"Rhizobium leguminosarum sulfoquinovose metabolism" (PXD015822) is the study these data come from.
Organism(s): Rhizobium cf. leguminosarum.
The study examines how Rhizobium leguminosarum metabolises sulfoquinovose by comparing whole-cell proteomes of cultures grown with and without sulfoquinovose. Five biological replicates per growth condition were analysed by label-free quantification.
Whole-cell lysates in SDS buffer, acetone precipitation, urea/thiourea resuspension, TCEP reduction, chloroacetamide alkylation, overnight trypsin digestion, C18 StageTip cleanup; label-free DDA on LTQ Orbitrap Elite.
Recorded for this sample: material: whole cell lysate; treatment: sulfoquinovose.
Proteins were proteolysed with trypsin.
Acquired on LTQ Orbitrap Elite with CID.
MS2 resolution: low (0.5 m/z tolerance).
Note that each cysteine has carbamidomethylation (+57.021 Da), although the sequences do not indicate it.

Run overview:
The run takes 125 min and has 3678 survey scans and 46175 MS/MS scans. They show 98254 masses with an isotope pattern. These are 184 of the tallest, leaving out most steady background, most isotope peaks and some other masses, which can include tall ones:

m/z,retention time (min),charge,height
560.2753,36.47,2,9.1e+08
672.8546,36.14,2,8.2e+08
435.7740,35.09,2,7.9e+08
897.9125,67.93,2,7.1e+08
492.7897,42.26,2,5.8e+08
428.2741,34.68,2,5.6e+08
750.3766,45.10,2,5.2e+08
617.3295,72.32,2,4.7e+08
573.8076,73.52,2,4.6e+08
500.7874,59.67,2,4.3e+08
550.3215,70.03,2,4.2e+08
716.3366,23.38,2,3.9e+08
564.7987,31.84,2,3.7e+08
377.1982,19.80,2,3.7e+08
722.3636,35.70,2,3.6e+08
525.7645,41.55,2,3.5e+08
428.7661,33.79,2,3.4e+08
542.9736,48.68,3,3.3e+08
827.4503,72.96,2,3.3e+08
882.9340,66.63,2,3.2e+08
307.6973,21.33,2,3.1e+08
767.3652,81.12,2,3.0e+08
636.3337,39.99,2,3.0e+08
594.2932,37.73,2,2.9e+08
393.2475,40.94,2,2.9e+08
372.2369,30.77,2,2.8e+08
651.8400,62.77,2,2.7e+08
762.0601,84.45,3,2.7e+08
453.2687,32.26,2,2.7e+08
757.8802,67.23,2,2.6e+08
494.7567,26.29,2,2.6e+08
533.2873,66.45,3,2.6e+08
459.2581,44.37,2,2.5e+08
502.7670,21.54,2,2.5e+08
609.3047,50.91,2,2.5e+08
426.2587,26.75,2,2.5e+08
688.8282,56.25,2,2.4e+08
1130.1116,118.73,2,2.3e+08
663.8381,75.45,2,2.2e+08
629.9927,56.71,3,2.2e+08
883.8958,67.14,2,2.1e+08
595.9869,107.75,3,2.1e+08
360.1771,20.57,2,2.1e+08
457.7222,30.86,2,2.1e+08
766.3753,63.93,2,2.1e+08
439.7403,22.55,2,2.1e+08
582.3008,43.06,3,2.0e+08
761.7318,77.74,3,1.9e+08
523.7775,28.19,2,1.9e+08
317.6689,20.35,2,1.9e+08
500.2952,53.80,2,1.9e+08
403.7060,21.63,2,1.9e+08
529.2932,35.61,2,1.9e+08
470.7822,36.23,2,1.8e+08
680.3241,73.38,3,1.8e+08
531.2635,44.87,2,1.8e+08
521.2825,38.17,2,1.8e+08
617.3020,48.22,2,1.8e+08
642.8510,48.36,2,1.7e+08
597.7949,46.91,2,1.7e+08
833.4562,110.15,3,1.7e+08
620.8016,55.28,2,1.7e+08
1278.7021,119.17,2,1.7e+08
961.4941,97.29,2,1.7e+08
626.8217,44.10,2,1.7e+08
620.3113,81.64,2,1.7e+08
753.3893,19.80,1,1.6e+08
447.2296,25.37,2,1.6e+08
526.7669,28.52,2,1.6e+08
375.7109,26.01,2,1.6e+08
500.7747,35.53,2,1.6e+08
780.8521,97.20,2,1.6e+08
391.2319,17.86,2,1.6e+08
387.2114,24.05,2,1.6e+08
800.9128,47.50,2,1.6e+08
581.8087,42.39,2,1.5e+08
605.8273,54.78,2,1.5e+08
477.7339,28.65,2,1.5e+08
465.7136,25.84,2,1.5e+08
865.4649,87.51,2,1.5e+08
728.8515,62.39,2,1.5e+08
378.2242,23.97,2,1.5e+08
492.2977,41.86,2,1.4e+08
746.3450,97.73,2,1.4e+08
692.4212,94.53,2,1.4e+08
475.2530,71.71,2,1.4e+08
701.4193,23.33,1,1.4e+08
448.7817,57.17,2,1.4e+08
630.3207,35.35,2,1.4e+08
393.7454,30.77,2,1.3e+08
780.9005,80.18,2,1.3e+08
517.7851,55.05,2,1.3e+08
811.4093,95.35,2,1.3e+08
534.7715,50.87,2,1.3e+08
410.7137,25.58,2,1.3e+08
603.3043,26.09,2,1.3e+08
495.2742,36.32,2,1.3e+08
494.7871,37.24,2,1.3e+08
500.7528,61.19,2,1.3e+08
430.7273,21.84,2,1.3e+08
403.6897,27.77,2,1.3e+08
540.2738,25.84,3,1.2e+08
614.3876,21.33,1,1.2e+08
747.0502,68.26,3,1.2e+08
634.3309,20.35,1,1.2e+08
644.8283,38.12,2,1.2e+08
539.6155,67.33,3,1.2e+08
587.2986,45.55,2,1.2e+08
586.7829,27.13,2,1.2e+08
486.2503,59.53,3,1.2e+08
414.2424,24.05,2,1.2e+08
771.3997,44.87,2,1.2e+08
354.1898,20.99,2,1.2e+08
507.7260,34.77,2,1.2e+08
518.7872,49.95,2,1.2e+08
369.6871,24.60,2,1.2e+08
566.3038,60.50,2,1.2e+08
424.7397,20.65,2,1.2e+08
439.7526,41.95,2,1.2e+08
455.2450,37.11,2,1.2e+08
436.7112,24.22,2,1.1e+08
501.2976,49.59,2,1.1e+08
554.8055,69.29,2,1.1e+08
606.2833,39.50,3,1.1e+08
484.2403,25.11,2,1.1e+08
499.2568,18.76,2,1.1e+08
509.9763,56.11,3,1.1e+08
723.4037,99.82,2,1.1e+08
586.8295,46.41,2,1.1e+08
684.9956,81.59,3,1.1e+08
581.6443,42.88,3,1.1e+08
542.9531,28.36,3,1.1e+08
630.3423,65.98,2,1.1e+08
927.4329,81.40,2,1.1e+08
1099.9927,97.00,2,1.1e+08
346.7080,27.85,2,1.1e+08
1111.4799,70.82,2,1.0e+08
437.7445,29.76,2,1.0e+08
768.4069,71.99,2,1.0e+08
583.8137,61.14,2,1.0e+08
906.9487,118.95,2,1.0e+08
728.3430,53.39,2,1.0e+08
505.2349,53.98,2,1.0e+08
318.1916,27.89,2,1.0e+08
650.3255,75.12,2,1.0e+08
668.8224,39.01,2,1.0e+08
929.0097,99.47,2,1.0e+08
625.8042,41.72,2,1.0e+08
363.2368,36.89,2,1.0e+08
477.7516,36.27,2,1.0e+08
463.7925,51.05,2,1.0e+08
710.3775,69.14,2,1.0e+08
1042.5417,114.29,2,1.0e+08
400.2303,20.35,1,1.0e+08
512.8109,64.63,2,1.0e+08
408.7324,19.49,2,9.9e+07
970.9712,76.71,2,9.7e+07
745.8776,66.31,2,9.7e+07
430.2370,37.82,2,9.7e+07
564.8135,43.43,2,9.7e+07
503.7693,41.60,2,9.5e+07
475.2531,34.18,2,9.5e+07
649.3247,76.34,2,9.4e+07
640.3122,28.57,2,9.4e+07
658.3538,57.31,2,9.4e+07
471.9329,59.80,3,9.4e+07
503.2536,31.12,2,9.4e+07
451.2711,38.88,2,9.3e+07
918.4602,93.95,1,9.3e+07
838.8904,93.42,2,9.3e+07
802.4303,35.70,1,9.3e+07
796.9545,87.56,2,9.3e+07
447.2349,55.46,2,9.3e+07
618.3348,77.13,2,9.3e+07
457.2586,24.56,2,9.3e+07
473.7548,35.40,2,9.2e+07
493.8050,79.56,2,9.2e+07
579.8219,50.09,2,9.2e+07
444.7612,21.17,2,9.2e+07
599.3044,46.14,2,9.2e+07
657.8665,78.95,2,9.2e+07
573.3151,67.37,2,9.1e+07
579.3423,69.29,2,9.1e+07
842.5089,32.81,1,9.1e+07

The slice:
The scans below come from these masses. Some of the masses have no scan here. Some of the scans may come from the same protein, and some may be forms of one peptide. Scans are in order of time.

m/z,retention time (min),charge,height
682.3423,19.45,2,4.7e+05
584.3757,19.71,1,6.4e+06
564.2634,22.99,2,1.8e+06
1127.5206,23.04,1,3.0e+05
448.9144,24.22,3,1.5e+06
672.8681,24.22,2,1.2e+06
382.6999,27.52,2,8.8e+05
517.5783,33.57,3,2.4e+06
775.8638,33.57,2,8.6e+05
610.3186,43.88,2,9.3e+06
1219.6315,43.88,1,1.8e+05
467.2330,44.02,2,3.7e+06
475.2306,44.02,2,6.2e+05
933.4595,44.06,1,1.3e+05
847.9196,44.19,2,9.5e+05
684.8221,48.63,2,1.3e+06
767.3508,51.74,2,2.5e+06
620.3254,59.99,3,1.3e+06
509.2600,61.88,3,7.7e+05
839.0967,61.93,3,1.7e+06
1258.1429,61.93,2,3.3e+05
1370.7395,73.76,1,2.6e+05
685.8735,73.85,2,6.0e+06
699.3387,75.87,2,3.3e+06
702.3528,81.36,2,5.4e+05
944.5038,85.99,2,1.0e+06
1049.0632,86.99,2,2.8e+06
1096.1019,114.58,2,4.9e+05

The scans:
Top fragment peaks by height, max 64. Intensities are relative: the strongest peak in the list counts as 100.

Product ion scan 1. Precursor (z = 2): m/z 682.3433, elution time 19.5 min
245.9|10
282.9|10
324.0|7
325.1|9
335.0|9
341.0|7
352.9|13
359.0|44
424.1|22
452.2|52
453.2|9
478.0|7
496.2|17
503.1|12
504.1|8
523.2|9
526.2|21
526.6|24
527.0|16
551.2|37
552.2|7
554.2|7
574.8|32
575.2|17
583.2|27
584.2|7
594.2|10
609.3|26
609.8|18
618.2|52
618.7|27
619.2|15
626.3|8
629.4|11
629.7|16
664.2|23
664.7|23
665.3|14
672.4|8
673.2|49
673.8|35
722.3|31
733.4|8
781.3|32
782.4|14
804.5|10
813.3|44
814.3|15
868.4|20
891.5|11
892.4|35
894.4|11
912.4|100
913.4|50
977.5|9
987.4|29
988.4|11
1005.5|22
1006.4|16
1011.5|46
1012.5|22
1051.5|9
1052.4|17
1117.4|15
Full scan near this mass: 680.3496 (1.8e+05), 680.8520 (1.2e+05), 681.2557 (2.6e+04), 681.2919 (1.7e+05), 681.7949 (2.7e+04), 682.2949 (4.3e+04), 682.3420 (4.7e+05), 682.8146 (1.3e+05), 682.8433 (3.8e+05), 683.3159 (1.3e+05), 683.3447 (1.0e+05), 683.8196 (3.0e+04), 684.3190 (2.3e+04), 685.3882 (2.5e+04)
Suggested sequence: GASHVVMVSHPDK (confidence 0.99)
Annotated peaks: a4 (325.1) | b4-H2O (335.0) | y3-H2O (341.0) | b4 (352.9) | y3 (359.0) | a5 (424.1) | b5 (452.2) | b5 isotope (453.2) | y4-H2O (478.0) | y4 (496.2) | a6 (523.2) | b6 (551.2) | b6 isotope (552.2) | y10++ (574.8) | y5 (583.2) | y5 isotope (584.2) | b12++ or y11-H2O++ (609.3) | y11++ (618.2) | b7-H2O or y6-H2O (664.2) | precursor-H2O++ (673.2) | b8 (781.3) | b8 isotope (782.4) | y7 (813.3) | y7 isotope (814.3) | b9 (868.4) | y8-H2O (894.4) | y8 (912.4) | y8 isotope (913.4) | a10 (977.5) | b10-H2O (987.4) | b10-H2O isotope (988.4) | b10 (1005.5) | b10 isotope (1006.4) | y9 (1011.5) | y9 isotope (1012.5)

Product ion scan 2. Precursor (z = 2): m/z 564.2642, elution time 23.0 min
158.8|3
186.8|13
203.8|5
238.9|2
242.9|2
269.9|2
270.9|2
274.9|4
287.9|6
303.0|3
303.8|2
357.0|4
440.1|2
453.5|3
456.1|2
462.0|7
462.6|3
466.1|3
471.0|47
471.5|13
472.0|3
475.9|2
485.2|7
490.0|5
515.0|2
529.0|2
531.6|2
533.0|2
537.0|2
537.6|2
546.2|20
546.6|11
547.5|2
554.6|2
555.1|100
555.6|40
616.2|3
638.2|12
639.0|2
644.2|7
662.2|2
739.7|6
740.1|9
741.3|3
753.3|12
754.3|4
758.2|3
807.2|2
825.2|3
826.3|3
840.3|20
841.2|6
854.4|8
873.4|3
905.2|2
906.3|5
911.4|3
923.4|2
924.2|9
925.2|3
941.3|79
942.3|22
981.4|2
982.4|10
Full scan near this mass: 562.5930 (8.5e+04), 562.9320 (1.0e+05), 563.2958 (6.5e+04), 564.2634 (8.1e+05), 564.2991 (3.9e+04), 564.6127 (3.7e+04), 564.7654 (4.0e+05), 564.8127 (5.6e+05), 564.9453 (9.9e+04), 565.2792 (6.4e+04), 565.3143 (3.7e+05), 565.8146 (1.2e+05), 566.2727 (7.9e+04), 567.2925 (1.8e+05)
Suggested sequence: SVTSDGDYVGK (confidence 0.99)
Annotated peaks: a2 (158.8) | b2 (186.8) | y2 (203.8) | b3 (287.9) | y3 (303.0) | b4-H2O (357.0) | y4 (466.1) | y9++ (471.0) | b5 (490.0) | b6-H2O (529.0) | precursor-H2O++ (555.1) | y6 (638.2) | y6 isotope (639.0) | b7-H2O (644.2) | b7 (662.2) | y7 (753.3) | y7 isotope (754.3) | b8-H2O (807.2) | b8 (825.2) | y8 (840.3) | y8 isotope (841.2) | b9-H2O (906.3) | b9 (924.2) | b9 isotope (925.2) | y9 (941.3) | y9 isotope (942.3) | b10 (981.4)

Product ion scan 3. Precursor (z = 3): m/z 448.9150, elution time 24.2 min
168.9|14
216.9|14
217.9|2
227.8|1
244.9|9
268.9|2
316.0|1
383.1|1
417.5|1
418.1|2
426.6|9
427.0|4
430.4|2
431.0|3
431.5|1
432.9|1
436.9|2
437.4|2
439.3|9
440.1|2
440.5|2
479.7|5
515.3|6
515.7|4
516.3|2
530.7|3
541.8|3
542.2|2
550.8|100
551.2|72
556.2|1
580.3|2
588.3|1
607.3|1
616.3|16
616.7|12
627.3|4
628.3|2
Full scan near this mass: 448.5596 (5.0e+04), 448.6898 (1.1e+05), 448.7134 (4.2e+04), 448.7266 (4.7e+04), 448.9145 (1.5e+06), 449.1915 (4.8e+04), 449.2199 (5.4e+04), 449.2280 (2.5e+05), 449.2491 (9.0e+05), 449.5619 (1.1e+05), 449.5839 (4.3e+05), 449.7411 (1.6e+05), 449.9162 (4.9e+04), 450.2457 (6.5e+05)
Suggested sequence: LMAATQRPITDK (confidence 0.90)
Annotated peaks: b2 or b5++ (244.9) | b8-H2O++ or b8-NH3++ (426.6) | y8++ (479.7) | y9++ (515.3) | y10++ (550.8) | y11++ (616.7)

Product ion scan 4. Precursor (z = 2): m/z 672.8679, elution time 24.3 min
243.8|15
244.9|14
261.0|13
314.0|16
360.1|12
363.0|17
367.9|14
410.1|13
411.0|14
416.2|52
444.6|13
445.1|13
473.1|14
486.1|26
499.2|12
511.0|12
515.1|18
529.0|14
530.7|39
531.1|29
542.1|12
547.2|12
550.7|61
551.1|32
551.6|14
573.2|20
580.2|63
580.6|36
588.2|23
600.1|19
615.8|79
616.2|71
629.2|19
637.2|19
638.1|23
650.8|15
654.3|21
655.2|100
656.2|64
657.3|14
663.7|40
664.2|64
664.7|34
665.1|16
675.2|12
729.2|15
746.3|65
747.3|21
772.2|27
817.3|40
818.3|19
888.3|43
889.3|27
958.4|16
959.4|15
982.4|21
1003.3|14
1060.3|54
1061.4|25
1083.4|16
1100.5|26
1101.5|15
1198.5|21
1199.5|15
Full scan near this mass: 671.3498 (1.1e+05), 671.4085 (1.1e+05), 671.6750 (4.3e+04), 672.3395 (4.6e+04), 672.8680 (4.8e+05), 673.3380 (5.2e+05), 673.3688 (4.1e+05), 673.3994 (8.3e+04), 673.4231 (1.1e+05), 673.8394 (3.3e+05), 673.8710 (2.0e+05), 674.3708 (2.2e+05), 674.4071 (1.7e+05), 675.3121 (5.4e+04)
Suggested sequence: LMAATQRPITDK (confidence 0.99)
Annotated peaks: y3 (363.0) | y10++ (550.7) | y5 (573.2) | b6 (616.2) | precursor-H2O++ (663.7) | y6 (729.2) | b7 (772.2) | y8 (958.4) | b9 (982.4) | b10 (1083.4) | y10 (1100.5) | y10 isotope (1101.5) | b11 (1198.5) | b11 isotope (1199.5)

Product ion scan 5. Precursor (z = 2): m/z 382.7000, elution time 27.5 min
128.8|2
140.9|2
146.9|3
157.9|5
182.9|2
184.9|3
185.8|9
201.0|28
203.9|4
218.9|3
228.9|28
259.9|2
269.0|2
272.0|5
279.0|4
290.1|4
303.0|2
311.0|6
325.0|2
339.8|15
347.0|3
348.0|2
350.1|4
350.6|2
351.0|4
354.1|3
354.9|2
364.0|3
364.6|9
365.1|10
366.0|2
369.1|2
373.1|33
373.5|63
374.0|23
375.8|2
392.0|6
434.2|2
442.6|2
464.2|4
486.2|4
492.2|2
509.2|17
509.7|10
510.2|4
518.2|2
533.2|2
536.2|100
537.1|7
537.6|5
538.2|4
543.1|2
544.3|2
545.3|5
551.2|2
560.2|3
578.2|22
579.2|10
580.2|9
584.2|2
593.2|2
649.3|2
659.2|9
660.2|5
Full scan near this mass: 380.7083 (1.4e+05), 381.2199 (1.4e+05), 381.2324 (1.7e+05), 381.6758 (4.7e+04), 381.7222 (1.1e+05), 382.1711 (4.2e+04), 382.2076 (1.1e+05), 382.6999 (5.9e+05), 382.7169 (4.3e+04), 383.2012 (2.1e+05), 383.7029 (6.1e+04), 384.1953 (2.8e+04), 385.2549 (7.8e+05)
Suggested sequence: none found

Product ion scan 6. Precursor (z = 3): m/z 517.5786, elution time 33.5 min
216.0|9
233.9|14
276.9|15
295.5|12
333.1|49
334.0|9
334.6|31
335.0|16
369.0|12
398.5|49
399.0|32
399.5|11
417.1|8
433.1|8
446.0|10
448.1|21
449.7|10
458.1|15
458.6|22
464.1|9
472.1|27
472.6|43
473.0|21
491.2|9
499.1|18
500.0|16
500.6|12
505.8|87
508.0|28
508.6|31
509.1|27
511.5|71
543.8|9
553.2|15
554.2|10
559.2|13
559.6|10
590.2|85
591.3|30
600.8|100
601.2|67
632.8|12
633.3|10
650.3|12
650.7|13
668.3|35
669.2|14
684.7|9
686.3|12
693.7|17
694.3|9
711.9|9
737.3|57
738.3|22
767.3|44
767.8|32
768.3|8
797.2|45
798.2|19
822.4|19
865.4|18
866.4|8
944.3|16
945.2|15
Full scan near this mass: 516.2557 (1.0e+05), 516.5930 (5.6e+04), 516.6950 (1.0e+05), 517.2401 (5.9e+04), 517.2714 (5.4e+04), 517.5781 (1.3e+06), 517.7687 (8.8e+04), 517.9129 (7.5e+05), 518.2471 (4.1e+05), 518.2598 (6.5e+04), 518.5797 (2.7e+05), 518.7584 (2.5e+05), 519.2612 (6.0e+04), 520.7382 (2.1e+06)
Suggested sequence: QSAFHDQFAADVSK (confidence 0.99)
Annotated peaks: b2 (216.0) | y2 (233.9) | y3 (333.1) | y7++ (369.0) | b4-NH3 (417.1) | y8++ (433.1) | y4 (448.1) | precursor-H2O+++ (511.5) | b5-H2O (553.2) | y10++ (559.2) | y6 (590.2) | y6 isotope (591.3) | y11++ (632.8) | y12++ (668.3) | b6 (686.3) | y13++ (711.9) | y7 (737.3) | y7 isotope (738.3) | y8 (865.4) | y8 isotope (866.4)

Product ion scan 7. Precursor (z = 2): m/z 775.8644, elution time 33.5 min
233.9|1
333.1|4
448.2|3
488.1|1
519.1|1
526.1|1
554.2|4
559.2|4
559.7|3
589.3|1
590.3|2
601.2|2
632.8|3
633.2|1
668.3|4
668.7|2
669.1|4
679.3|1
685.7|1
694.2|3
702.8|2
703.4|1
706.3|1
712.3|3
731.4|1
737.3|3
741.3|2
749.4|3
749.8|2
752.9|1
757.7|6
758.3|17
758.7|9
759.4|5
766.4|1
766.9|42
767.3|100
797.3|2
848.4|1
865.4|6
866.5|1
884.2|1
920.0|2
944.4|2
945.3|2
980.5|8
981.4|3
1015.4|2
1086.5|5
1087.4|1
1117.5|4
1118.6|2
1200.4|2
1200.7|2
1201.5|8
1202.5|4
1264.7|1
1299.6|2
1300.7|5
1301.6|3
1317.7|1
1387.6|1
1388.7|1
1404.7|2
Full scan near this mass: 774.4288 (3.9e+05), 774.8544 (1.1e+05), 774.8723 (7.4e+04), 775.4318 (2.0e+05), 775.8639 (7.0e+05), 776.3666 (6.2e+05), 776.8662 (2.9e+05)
The same neutral mass as scan 6, at another charge and at about the same time. Recurring here: scan 6's y3, y4, y6, y7, y8, y10++ and y11++.
Suggested sequence: QSAFHDQFAADVSK (confidence 0.99)
Annotated peaks: y3 (333.1) | y4 (448.2) | b5-NH3 (554.2) | y10++ (559.2) | y6 (590.3) | y11++ (632.8) | b6-NH3 (669.1) | y7 (737.3) | precursor-H2O++ (766.9) | y8 (865.4) | y8 isotope (866.5) | y9 (980.5) | y9 isotope (981.4) | b9-NH3 (1015.4) | b10-NH3 (1086.5) | b10-NH3 isotope (1087.4) | y10 (1117.5) | y10 isotope (1118.6) | b11-NH3 (1201.5) | b11-NH3 isotope (1202.5)

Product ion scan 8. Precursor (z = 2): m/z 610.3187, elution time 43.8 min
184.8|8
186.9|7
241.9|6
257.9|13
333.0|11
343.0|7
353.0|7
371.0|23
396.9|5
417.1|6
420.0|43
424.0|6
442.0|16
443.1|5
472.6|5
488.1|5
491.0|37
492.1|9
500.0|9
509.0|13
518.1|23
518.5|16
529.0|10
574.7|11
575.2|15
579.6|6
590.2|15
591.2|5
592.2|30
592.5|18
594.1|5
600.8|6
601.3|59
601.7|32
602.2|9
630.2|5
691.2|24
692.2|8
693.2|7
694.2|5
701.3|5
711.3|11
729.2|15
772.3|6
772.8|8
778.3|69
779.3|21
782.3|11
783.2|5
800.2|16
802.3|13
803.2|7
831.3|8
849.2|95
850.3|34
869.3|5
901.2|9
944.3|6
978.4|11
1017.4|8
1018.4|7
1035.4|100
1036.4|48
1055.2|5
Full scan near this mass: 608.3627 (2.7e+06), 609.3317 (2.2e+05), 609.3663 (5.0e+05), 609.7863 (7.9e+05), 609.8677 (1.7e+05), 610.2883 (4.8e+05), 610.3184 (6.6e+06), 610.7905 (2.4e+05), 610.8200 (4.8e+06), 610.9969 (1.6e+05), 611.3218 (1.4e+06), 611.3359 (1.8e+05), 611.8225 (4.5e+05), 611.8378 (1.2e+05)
Suggested sequence: ALGEASTVASWK (confidence 0.99)
Annotated peaks: b2 (184.8) | b3 (241.9) | y2 (333.0) | a4 (343.0) | b4-H2O (353.0) | b4 (371.0) | y3 (420.0) | b5-H2O (424.0) | b5 (442.0) | b5 isotope (443.1) | y4 (491.0) | y4 isotope (492.1) | y10++ (518.1) | b6 (529.0) | y11++ (574.7) | y5 (590.2) | y5 isotope (591.2) | precursor-H2O++ (601.3) | b7 (630.2) | y6 (691.2) | y6 isotope (692.2) | a8 (701.3) | b8-H2O (711.3) | b8 (729.2) | a9 (772.3) | y7 (778.3) | y7 isotope (779.3) | b9 (800.2) | y8-H2O (831.3) | y8 (849.2) | y8 isotope (850.3) | b10-H2O (869.3) | y9 (978.4) | y10-H2O (1017.4) | y10 (1035.4) | y10 isotope (1036.4) | b11-H2O (1055.2)

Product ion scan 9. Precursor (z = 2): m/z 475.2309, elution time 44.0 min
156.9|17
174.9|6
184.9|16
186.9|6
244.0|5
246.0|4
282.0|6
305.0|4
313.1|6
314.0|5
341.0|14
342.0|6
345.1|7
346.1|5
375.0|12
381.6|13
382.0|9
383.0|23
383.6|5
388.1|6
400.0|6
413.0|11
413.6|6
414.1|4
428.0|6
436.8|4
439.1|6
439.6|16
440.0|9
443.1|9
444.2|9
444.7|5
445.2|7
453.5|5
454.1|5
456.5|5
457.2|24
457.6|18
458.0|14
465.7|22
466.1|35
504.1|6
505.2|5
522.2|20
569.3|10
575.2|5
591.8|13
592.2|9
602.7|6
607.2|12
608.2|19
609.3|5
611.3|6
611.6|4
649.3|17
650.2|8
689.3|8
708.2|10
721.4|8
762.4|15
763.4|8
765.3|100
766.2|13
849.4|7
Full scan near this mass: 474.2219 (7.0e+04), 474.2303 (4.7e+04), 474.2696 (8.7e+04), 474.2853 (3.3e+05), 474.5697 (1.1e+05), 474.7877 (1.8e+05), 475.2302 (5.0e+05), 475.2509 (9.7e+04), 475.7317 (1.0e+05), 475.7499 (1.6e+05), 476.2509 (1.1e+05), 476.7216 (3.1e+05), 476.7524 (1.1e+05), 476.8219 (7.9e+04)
Suggested sequence: ALGWM(+15.99)AER (confidence 0.99)
Annotated peaks: y1 (174.9) | b2 (184.9) | y3 (375.0) | y6++ (383.0) | y7++ (439.6) | precursor-H2O++ (466.1) | y4-H2O (504.1) | y4 (522.2) | b5 (575.2) | y5 (708.2) | y6 (765.3) | y6 isotope (766.2)

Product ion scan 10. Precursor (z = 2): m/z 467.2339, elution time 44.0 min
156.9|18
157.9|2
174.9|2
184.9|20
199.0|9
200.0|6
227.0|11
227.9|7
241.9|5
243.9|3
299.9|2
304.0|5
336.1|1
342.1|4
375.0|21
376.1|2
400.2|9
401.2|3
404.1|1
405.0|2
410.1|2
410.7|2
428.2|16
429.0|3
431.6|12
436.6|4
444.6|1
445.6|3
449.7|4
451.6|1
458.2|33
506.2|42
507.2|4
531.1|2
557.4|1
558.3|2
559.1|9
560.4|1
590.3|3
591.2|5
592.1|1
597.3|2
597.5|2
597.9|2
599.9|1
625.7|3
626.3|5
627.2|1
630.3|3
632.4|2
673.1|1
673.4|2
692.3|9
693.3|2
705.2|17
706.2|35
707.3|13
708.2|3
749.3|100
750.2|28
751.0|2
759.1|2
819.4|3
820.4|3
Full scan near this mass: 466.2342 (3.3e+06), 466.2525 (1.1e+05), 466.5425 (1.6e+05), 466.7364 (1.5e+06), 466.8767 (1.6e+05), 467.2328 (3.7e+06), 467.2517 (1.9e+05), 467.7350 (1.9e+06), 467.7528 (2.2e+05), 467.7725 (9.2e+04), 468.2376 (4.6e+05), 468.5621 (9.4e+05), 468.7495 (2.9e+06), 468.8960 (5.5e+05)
Against scan 9, the neutral mass is about 15.99 Da lighter. The peaks in common include that scan's b2 and y3. Moved by the same mass, divided by the ion's charge: scan 9's b5 to 559.1, y4 to 506.2, y5 to 692.3, y6 to 749.3, y7++ to 431.6.
Suggested sequence: ALGWMAER (confidence 0.99)
Annotated peaks: a2 or y1-H2O (156.9) | b2 (184.9) | b3 (241.9) | y2 (304.0) | y3 (375.0) | y3 isotope (376.1) | a4 (400.2) | b4 (428.2) | b4 isotope (429.0) | y7++ (431.6) | precursor-H2O++ (458.2) | y4 (506.2) | y4 isotope (507.2) | b5 (559.1) | b6 (630.3) | y5 (692.3) | y5 isotope (693.3) | y6 (749.3) | y6 isotope (750.2) | b7 (759.1)

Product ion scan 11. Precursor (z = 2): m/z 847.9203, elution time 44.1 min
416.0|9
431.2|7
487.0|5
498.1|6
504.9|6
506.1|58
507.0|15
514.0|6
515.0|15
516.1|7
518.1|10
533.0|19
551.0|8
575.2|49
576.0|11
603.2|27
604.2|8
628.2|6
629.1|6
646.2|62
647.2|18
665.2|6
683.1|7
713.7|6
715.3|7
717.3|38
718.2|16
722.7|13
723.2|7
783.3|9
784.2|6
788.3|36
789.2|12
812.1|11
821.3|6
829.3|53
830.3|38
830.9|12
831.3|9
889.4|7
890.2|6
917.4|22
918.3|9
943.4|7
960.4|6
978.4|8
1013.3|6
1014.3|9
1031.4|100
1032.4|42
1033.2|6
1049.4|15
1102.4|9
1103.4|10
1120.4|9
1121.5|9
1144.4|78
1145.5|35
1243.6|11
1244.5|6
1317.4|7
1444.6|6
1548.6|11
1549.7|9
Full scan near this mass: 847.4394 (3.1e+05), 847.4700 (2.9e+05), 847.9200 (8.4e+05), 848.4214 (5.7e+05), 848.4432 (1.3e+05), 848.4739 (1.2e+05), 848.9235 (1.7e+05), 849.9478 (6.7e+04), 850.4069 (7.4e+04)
Suggested sequence: SYGGSVINEAAAGSANVK (confidence 0.99)
Annotated peaks: y4 (431.2) | y5 (518.1) | b6-H2O (533.0) | b6 (551.0) | y6 (575.2) | y6 isotope (576.0) | y7-H2O (628.2) | y7 (646.2) | y7 isotope (647.2) | y16-H2O++ (713.7) | y8 (717.3) | y8 isotope (718.2) | y16++ (722.7) | y9 (788.3) | y9 isotope (789.2) | b9-H2O (889.4) | y10 (917.4) | y10 isotope (918.3) | b10-H2O (960.4) | b10 (978.4) | y11-H2O (1013.3) | y11-NH3 (1014.3) | y11 (1031.4) | y11 isotope (1032.4) | b11 (1049.4) | b12-H2O (1102.4) | b12-NH3 (1103.4) | b12 (1120.4) | y12 (1144.4) | y12 isotope (1145.5) | y13 (1243.6) | y13 isotope (1244.5) | b15-H2O (1317.4) | y16 (1444.6) | b17 (1548.6) | b17 isotope (1549.7)

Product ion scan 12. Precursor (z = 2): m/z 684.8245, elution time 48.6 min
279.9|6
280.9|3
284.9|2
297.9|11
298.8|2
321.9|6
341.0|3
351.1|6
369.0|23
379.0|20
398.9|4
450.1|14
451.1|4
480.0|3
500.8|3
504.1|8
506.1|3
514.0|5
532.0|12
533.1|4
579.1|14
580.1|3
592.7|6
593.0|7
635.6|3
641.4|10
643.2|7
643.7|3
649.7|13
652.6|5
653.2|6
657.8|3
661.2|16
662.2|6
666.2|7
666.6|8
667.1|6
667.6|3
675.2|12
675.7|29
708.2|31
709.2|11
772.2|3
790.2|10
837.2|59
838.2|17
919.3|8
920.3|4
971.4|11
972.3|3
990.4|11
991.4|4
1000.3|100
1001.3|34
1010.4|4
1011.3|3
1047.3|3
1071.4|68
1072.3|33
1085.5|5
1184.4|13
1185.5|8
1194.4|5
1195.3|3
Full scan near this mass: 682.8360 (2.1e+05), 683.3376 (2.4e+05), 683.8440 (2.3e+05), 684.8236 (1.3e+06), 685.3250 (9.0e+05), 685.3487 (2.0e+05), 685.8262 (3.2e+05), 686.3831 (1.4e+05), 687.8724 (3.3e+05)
Suggested sequence: SPIAYEEEAGFR (confidence 0.99)
Annotated peaks: b3 (297.9) | y2 (321.9) | a4 (341.0) | b4-H2O (351.1) | b4 (369.0) | y3 (379.0) | y4 (450.1) | y4 isotope (451.1) | a5 (504.1) | b5-H2O (514.0) | b5 (532.0) | b5 isotope (533.1) | y5 (579.1) | y5 isotope (580.1) | y10++ (592.7) | y11++ (641.4) | b6-H2O (643.2) | b6 (661.2) | b6 isotope (662.2) | precursor-H2O++ (675.7) | y6 (708.2) | y6 isotope (709.2) | b7-H2O (772.2) | b7 (790.2) | y7 (837.2) | y7 isotope (838.2) | b8 (919.3) | b8 isotope (920.3) | b9 (990.4) | b9 isotope (991.4) | y8 (1000.3) | y8 isotope (1001.3) | b10 (1047.3) | y9 (1071.4) | y9 isotope (1072.3) | y10 (1184.4) | y10 isotope (1185.5) | b11 (1194.4) | b11 isotope (1195.3)

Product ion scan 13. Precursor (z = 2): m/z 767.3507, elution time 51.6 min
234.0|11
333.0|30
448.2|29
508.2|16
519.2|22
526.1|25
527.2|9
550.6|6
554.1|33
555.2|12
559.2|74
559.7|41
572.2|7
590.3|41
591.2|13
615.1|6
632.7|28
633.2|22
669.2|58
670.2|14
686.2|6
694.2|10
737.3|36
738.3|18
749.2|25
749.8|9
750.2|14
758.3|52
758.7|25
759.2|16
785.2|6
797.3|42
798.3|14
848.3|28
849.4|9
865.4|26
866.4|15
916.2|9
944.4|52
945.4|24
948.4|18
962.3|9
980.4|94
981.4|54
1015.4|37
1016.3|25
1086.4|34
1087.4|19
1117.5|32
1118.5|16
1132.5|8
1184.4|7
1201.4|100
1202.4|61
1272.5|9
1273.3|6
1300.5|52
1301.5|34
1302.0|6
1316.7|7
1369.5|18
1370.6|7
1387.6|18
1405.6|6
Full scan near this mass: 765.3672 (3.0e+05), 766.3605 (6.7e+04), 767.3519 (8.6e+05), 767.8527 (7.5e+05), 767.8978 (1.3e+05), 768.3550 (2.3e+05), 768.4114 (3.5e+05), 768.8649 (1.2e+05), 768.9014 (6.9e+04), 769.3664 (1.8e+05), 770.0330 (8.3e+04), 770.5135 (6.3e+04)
Relative to scan 6, this peptide measures about 17.03 Da lighter. The peaks in common include that scan's y2, y3, y4, y6, y7, y8, y10++ and y11++. Moved by the same mass: that scan's b6 to 669.2.
Suggested sequence: (-17.03)-QSAFHDQFAADVSK (confidence 0.99)
Annotated peaks: y2 (234.0) | y3 (333.0) | y4 (448.2) | b9++ (508.2) | y5 (519.2) | a5 (526.1) | b5 (554.1) | b5 isotope (555.2) | y10++ (559.2) | y6-H2O (572.2) | y6 (590.3) | y6 isotope (591.2) | y11++ (632.7) | b6 (669.2) | b6 isotope (670.2) | b13++ (694.2) | y7 (737.3) | y7 isotope (738.3) | precursor-H2O++ (758.3) | b7 (797.3) | b7 isotope (798.3) | y8-NH3 (848.3) | y8-NH3 isotope (849.4) | y8 (865.4) | y8 isotope (866.4) | b8 (944.4) | b8 isotope (945.4) | y9-H2O (962.3) | y9 (980.4) | y9 isotope (981.4) | b9 (1015.4) | b9 isotope (1016.3) | b10 (1086.4) | b10 isotope (1087.4) | y10 (1117.5) | y10 isotope (1118.5) | b11-NH3 (1184.4) | b11 (1201.4) | b11 isotope (1202.4) | a12 (1272.5) | b12 (1300.5) | b12 isotope (1301.5) | b13-H2O (1369.5) | b13 (1387.6) | y13-NH3 (1405.6)

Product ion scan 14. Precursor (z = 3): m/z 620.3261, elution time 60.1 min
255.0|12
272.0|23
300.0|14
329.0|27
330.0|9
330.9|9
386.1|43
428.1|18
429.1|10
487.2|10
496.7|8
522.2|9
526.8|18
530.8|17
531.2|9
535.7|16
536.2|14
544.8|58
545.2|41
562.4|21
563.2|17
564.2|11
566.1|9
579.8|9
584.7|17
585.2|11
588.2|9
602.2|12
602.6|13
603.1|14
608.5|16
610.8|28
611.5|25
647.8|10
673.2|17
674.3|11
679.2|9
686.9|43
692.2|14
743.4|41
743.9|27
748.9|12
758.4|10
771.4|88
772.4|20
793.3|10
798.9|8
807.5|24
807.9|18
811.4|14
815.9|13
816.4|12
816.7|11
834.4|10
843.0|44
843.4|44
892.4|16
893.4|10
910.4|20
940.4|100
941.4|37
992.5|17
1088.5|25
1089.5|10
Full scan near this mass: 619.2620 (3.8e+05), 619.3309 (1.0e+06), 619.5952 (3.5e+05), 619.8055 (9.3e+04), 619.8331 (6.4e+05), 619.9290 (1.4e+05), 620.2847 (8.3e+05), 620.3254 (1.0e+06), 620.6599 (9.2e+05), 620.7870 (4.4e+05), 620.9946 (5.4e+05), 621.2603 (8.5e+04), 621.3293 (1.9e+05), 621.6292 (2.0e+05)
Suggested sequence: SSAQITVHYTPESLLGR (confidence 0.50); alternatively SSAQITVHYTPESLIGR (confidence 0.50)
Leucine and isoleucine cannot be told apart here.
Annotated peaks, taking the likeliest candidate: y7++ (386.1) | b5 (487.2) | b10++ (544.8) | y5 (545.2) | b6 (588.2) | y12++ (686.9) | y13++ (743.4) | b14-H2O++ (748.9) | y7 (771.4) | y7 isotope (772.4) | y14++ (807.5) | y15++ or b16++ (843.0) | b10 (1088.5) | b10 isotope (1089.5)

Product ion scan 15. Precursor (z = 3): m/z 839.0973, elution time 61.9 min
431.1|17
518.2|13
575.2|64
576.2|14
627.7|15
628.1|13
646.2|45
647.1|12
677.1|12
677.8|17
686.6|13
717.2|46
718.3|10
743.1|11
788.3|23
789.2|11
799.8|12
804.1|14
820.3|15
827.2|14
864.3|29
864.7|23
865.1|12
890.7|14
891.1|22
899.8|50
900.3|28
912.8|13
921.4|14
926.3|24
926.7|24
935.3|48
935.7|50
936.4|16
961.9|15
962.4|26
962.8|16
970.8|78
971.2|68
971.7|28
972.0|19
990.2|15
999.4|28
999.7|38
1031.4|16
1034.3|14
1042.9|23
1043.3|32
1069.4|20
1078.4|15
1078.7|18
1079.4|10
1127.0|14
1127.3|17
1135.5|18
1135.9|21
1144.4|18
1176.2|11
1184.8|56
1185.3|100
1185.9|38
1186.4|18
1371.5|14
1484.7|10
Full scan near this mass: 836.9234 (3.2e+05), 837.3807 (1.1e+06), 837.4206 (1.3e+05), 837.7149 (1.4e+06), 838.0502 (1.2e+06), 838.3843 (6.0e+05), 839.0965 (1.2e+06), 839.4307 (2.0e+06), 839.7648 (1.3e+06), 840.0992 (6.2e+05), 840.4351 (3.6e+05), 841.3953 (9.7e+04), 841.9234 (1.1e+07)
Against scan 11, the neutral mass is about 820.44 Da heavier. The peaks in common include scan 11's y4, y5, y6, y7, y8, y9, y11 and y12. Shifted by that mass: that scan's b6 to 1371.5 (b14 here).
Suggested sequence: TDVVLVGHSYGGSVINEAAAGSANVK (confidence 0.99)
Annotated peaks: y4 (431.1) | y5 (518.2) | y6 (575.2) | y6 isotope (576.2) | b13-H2O++ (627.7) | y7 (646.2) | y7 isotope (647.1) | y8 (717.2) | y8 isotope (718.3) | b15++ (743.1) | y9 (788.3) | y9 isotope (789.2) | b16++ (799.8) | b17++ (864.3) | b18++ (899.8) | b19-H2O++ (926.3) | b19++ (935.7) | b20-H2O++ (961.9) | b20++ (970.8) | b21++ (999.7) | y11 (1031.4) | b22++ (1043.3) | b23-H2O++ (1069.4) | b23++ (1078.4) | b24++ (1135.9) | y12 (1144.4) | b25++ (1184.8) | b14 (1371.5) | b15 (1484.7)

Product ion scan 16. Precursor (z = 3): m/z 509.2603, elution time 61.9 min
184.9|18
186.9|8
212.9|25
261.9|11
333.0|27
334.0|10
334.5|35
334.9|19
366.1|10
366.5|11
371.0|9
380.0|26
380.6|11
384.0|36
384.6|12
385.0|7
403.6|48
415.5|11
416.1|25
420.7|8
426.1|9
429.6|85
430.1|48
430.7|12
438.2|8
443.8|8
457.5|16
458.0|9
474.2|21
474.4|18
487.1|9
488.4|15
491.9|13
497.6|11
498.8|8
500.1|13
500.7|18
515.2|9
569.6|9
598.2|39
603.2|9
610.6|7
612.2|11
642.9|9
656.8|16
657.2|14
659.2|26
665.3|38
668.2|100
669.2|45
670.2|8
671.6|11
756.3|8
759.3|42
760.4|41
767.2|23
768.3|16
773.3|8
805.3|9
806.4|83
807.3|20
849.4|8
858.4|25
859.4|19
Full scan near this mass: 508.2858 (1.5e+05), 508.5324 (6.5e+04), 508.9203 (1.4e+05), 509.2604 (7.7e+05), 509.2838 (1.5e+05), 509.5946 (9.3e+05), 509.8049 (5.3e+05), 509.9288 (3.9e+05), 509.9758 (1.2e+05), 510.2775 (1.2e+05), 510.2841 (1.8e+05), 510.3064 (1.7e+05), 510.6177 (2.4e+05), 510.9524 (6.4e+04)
Suggested sequence: KIPSWFVYGDADK (confidence 0.99)
Annotated peaks: y2 (261.9) | y3 (333.0) | y6++ (334.5) | b6++ (380.6) | y7++ (384.0) | b4 (426.1) | b7++ (429.6) | y8++ (457.5) | y5-H2O (487.1) | b5 (612.2) | y11++ (642.9) | y6 (668.2) | y6 isotope (669.2) | b6 (759.3) | y7 (767.2) | b7 (858.4)

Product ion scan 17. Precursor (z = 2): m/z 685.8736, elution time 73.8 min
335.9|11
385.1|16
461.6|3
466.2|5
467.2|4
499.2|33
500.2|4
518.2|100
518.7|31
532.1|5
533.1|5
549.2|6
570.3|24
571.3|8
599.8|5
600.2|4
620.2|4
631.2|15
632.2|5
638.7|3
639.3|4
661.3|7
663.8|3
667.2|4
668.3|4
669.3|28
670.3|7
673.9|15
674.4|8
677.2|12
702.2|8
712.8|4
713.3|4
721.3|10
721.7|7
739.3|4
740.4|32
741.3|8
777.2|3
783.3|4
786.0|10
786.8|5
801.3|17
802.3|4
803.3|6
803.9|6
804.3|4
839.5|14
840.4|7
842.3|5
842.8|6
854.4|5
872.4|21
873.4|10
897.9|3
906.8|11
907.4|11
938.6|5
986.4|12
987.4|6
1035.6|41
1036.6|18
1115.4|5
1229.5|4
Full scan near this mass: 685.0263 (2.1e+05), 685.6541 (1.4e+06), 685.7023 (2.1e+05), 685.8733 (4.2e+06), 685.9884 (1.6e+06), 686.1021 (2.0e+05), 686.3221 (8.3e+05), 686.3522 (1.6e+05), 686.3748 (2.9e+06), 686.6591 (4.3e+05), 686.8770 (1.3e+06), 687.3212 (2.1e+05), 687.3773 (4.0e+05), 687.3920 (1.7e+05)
Suggested sequence: DGYPVVAVANPLR (confidence 0.99)
Annotated peaks: b3 (335.9) | y3 (385.1) | y4 (499.2) | y4 isotope (500.2) | y10++ (518.2) | b5 (532.1) | y5 (570.3) | y5 isotope (571.3) | y11++ (599.8) | b6 (631.2) | b6 isotope (632.2) | y6 (669.3) | y6 isotope (670.3) | b7 (702.2) | y7 (740.4) | y7 isotope (741.3) | b8-H2O (783.3) | b8 (801.3) | b8 isotope (802.3) | y8 (839.5) | y8 isotope (840.4) | b9-H2O (854.4) | b9 (872.4) | b9 isotope (873.4) | y9 (938.6) | b10 (986.4) | b10 isotope (987.4) | y10 (1035.6) | y10 isotope (1036.6)

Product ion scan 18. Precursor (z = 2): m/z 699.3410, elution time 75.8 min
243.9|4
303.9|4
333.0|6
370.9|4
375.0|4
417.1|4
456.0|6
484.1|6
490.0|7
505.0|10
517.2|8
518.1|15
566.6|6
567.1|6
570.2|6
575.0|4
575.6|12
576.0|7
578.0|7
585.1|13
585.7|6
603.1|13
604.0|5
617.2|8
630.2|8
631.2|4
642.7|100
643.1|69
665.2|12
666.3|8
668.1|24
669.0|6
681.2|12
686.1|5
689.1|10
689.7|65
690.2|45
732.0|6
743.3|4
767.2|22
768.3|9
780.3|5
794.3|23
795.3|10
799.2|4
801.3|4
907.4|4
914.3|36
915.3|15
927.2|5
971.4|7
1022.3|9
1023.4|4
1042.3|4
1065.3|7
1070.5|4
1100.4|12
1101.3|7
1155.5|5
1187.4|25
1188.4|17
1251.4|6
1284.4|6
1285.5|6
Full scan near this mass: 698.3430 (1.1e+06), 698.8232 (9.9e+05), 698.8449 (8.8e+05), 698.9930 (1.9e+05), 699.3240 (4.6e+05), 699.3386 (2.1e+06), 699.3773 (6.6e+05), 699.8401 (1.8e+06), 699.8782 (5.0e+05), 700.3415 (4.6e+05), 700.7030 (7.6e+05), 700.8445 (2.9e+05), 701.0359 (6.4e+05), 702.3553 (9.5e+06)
Against scan 16, the neutral mass is about 128.09 Da lighter. Shared peaks include scan 16's y3, y6, y7 and y11++. Moved by the same mass: that scan's b5 to 484.1 (b4 here), b6 to 631.2 (b5 here).
Suggested sequence: IPSWFVYGDADK (confidence 0.99)
Annotated peaks: y3 (333.0) | b4 (484.1) | y5 (505.0) | b5 (631.2) | y11++ (642.7) | y6 (668.1) | y6 isotope (669.0) | precursor-H2O++ (690.2) | y7 (767.2) | y7 isotope (768.3) | y8 (914.3) | y8 isotope (915.3) | b9 (1065.3) | y9 (1100.4) | y9 isotope (1101.3) | y10 (1187.4) | y10 isotope (1188.4) | b11 (1251.4) | y11 (1284.4)

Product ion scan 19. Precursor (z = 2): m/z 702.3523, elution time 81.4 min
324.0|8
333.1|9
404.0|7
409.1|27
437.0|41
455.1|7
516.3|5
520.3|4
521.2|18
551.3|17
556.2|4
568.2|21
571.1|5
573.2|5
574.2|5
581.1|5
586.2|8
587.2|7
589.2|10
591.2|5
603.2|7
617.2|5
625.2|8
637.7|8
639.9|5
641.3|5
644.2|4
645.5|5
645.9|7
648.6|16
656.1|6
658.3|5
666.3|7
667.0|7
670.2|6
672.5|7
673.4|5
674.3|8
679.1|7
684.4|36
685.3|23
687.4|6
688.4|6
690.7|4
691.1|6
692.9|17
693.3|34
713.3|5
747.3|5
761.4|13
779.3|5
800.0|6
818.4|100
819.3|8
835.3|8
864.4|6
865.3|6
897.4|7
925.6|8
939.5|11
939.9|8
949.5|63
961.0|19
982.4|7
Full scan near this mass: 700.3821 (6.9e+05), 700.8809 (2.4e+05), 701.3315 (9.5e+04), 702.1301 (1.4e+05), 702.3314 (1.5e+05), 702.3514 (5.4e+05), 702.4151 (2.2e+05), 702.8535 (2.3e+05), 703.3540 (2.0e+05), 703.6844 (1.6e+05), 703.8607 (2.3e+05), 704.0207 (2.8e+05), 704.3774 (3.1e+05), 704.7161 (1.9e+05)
Suggested sequence: EPDIMGPIFASAR (confidence 0.98)
Annotated peaks: b3-H2O or y6-H2O++ (324.0) | y3 (333.1) | b4-H2O (437.0) | y5 (551.3) | b5-H2O (568.2) | b5 (586.2) | y11++ (589.2) | b6-H2O (625.2) | precursor-H2O++ (693.3) | y7 (761.4) | y8 (818.4) | y8 isotope (819.3) | b8-H2O (835.3) | y9 (949.5) | b9-H2O (982.4)

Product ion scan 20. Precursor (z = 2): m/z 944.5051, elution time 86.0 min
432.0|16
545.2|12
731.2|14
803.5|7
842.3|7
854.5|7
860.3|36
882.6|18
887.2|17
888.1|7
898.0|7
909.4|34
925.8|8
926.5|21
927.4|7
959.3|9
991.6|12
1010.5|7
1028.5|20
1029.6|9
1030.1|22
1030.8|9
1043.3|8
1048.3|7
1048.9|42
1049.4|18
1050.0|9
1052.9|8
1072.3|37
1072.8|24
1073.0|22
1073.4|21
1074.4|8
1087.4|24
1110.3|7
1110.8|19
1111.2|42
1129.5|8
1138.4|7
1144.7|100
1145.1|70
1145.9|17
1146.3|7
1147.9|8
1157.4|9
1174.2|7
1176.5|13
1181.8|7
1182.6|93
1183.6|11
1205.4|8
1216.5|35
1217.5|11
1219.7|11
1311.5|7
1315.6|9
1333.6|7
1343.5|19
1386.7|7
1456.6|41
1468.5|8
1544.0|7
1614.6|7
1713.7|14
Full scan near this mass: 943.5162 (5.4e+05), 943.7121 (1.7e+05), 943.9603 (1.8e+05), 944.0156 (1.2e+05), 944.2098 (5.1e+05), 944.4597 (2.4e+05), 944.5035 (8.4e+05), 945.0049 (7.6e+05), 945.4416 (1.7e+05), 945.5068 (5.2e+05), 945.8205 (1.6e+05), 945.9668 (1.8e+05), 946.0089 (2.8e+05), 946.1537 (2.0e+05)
Suggested sequence: none found

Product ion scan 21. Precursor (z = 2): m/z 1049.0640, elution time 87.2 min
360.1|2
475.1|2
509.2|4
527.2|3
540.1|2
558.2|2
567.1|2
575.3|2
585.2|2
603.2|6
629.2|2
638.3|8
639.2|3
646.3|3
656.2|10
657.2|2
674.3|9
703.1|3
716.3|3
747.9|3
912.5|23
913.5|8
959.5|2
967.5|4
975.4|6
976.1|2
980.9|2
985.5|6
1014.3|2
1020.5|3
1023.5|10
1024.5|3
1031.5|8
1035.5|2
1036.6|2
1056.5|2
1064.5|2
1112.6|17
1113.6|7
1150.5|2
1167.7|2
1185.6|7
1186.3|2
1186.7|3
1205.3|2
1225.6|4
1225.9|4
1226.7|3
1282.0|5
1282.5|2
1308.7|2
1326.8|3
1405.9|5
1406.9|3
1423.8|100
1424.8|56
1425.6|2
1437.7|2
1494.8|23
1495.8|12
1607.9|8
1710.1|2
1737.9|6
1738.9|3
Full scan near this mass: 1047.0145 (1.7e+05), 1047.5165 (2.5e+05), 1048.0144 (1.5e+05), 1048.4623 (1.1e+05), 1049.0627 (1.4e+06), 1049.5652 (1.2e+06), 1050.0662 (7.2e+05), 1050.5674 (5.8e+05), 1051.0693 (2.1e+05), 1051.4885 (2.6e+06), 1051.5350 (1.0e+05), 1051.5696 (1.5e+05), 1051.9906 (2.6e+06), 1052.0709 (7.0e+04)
Suggested sequence: FPGSTLAPTLAEPVQLDGGVK (confidence 0.99)
Annotated peaks: y4 (360.1) | a6 (575.3) | b6-H2O (585.2) | b6 (603.2) | a7 (646.3) | b7-H2O (656.2) | b7-H2O isotope (657.2) | b7 (674.3) | y7 (716.3) | y15++ (747.9) | y9 (912.5) | y9 isotope (913.5) | b10-H2O (967.5) | y20++ (975.4) | b10 (985.5) | y10-H2O (1023.5) | b11 (1056.5) | y11 (1112.6) | y11 isotope (1113.6) | b12-H2O (1167.7) | b12 (1185.6) | y12 (1225.6) | b13 (1282.5) | y13-H2O (1308.7) | y13 (1326.8) | y14-H2O (1405.9) | y14-H2O isotope (1406.9) | y14 (1423.8) | y14 isotope (1424.8) | y15 (1494.8) | y15 isotope (1495.8) | y16 (1607.9) | b17 (1737.9) | b17 isotope (1738.9)

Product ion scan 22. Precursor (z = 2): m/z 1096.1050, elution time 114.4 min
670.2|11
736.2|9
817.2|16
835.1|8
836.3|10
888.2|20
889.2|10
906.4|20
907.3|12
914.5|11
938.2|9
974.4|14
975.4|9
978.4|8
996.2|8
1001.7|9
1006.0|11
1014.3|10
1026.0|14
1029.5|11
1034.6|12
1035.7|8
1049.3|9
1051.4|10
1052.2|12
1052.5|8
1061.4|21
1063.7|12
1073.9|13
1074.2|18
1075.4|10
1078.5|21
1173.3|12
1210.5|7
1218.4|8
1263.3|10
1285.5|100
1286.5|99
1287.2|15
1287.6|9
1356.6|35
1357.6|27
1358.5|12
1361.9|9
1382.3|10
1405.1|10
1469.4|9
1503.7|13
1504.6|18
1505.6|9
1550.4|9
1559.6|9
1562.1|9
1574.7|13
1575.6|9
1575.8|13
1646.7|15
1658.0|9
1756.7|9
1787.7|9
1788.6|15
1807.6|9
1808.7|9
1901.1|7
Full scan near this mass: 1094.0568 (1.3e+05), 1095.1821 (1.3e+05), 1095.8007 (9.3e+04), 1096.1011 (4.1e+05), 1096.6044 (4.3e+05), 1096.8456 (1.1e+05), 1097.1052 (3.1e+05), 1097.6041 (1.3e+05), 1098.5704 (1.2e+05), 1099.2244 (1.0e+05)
Suggested sequence: SLVFVAAFAPDVGETALVLSGK (confidence 0.99)
Annotated peaks: b9 (906.4) | b9 isotope (907.3) | y10 (974.4) | y10 isotope (975.4) | y20++ (996.2) | y13 (1285.5) | y13 isotope (1286.5) | y14 (1356.6) | y14 isotope (1357.6) | y15 (1503.7) | b15 (1504.6) | b15 isotope (1505.6) | y16 (1574.7) | y16 isotope (1575.6) | b16 (1575.8) | b18 (1787.7) | b19 (1901.1)

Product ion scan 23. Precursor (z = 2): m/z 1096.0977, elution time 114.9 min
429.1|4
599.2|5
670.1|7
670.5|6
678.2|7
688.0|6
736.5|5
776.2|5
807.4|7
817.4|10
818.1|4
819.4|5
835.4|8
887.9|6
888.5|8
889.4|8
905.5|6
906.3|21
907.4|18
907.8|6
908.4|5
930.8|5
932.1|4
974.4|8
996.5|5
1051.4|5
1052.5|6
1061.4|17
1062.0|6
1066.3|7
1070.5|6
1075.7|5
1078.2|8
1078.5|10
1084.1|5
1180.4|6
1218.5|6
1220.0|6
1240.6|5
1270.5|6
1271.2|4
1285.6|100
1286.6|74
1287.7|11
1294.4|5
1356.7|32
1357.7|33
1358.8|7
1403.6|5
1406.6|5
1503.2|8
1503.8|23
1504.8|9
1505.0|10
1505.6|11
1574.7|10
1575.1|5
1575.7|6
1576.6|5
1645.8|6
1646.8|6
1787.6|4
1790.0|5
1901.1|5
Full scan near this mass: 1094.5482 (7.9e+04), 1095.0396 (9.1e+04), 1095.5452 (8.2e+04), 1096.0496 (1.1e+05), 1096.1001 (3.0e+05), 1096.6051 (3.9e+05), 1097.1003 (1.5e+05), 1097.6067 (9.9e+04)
The same precursor as scan 22. The peaks in common include that scan's b9, b19, y10, y13, y14, y15 and y16.
Suggested sequence: SLVFVAAFAPDVGETALVLSGK (confidence 0.99)
Annotated peaks: b4-H2O (429.1) | a8 (807.4) | b8-H2O (817.4) | b8 (835.4) | b9-H2O (888.5) | b9-NH3 (889.4) | b9 (906.3) | y10 (974.4) | y21++ (1052.5) | y13 (1285.6) | y13 isotope (1286.6) | y14 (1356.7) | y14 isotope (1357.7) | b14 (1403.6) | y15 (1503.8) | y16 (1574.7) | y17 (1645.8) | y17 isotope (1646.8) | b19 (1901.1)

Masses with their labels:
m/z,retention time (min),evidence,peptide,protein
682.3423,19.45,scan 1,GASHVVMVSHPDK,Alpha/beta hydrolase (A0A7Y2R0Y9)
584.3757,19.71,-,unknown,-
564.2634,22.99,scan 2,SVTSDGDYVGK,Alpha/beta hydrolase (A0A7Y2R0Y9)
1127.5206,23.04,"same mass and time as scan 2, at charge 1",SVTSDGDYVGK,Alpha/beta hydrolase (A0A7Y2R0Y9)
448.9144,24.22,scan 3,LMAATQRPITDK,Alpha/beta hydrolase (A0A7Y2R0Y9)
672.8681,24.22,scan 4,LMAATQRPITDK,Alpha/beta hydrolase (A0A7Y2R0Y9)
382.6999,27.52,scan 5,unknown,-
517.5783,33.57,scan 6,QSAFHDQFAADVSK,Alpha/beta hydrolase (A0A7Y2R0Y9)
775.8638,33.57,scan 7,QSAFHDQFAADVSK,Alpha/beta hydrolase (A0A7Y2R0Y9)
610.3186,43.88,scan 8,ALGEASTVASWK,Alpha/beta hydrolase (A0A7Y2R0Y9)
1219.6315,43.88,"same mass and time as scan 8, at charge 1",ALGEASTVASWK,Alpha/beta hydrolase (A0A7Y2R0Y9)
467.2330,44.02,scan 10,ALGWMAER,Alpha/beta hydrolase (A0A7Y2R0Y9)
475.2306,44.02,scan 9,ALGWM(+15.99)AER,Alpha/beta hydrolase (A0A7Y2R0Y9)
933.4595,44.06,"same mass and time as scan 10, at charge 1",ALGWMAER,Alpha/beta hydrolase (A0A7Y2R0Y9)
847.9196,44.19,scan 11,SYGGSVINEAAAGSANVK,Alpha/beta hydrolase (A0A7Y2R0Y9)
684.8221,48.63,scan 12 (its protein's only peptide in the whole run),SPIAYEEEAGFR,Nucleotidyltransferase (A0A7M3E0V3) (rests on one peptide)
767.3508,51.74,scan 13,(-17.03)-QSAFHDQFAADVSK,Alpha/beta hydrolase (A0A7Y2R0Y9)
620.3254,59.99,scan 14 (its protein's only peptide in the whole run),SSAQITVHYTPESLLGR (I or L uncertain),csaA (rests on one peptide)
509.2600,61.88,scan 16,KIPSWFVYGDADK,Alpha/beta hydrolase (A0A7Y2R0Y9)
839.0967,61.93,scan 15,TDVVLVGHSYGGSVINEAAAGSANVK,Alpha/beta hydrolase (A0A7Y2R0Y9)
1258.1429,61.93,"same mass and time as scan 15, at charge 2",TDVVLVGHSYGGSVINEAAAGSANVK,Alpha/beta hydrolase (A0A7Y2R0Y9)
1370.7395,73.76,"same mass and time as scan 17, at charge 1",DGYPVVAVANPLR,Alpha/beta hydrolase (A0A7Y2R0Y9)
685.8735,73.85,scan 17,DGYPVVAVANPLR,Alpha/beta hydrolase (A0A7Y2R0Y9)
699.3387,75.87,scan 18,IPSWFVYGDADK,Alpha/beta hydrolase (A0A7Y2R0Y9)
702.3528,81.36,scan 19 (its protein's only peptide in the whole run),EPDIMGPIFASAR,Abasic site processing protein (A0A1S9H550) (rests on one peptide)
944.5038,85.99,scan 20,unknown,-
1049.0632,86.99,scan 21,FPGSTLAPTLAEPVQLDGGVK,Alpha/beta hydrolase (A0A7Y2R0Y9)
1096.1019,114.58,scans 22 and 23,SLVFVAAFAPDVGETALVLSGK,Alpha/beta hydrolase (A0A7Y2R0Y9)

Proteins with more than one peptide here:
- Scans 1, 2, 3, 4, 6, 7, 8, 9, 10, 11, 13, 15, 16, 17, 18, 21, 22 and 23: 13 peptides of Alpha/beta hydrolase (HLI17_03105, A0A7Y2R0Y9, Rhizobium laguerreae). These scans cover residues 50-73, 80-148, 154-167, 172-208, 214-221 and 232-244 of its 256 residues.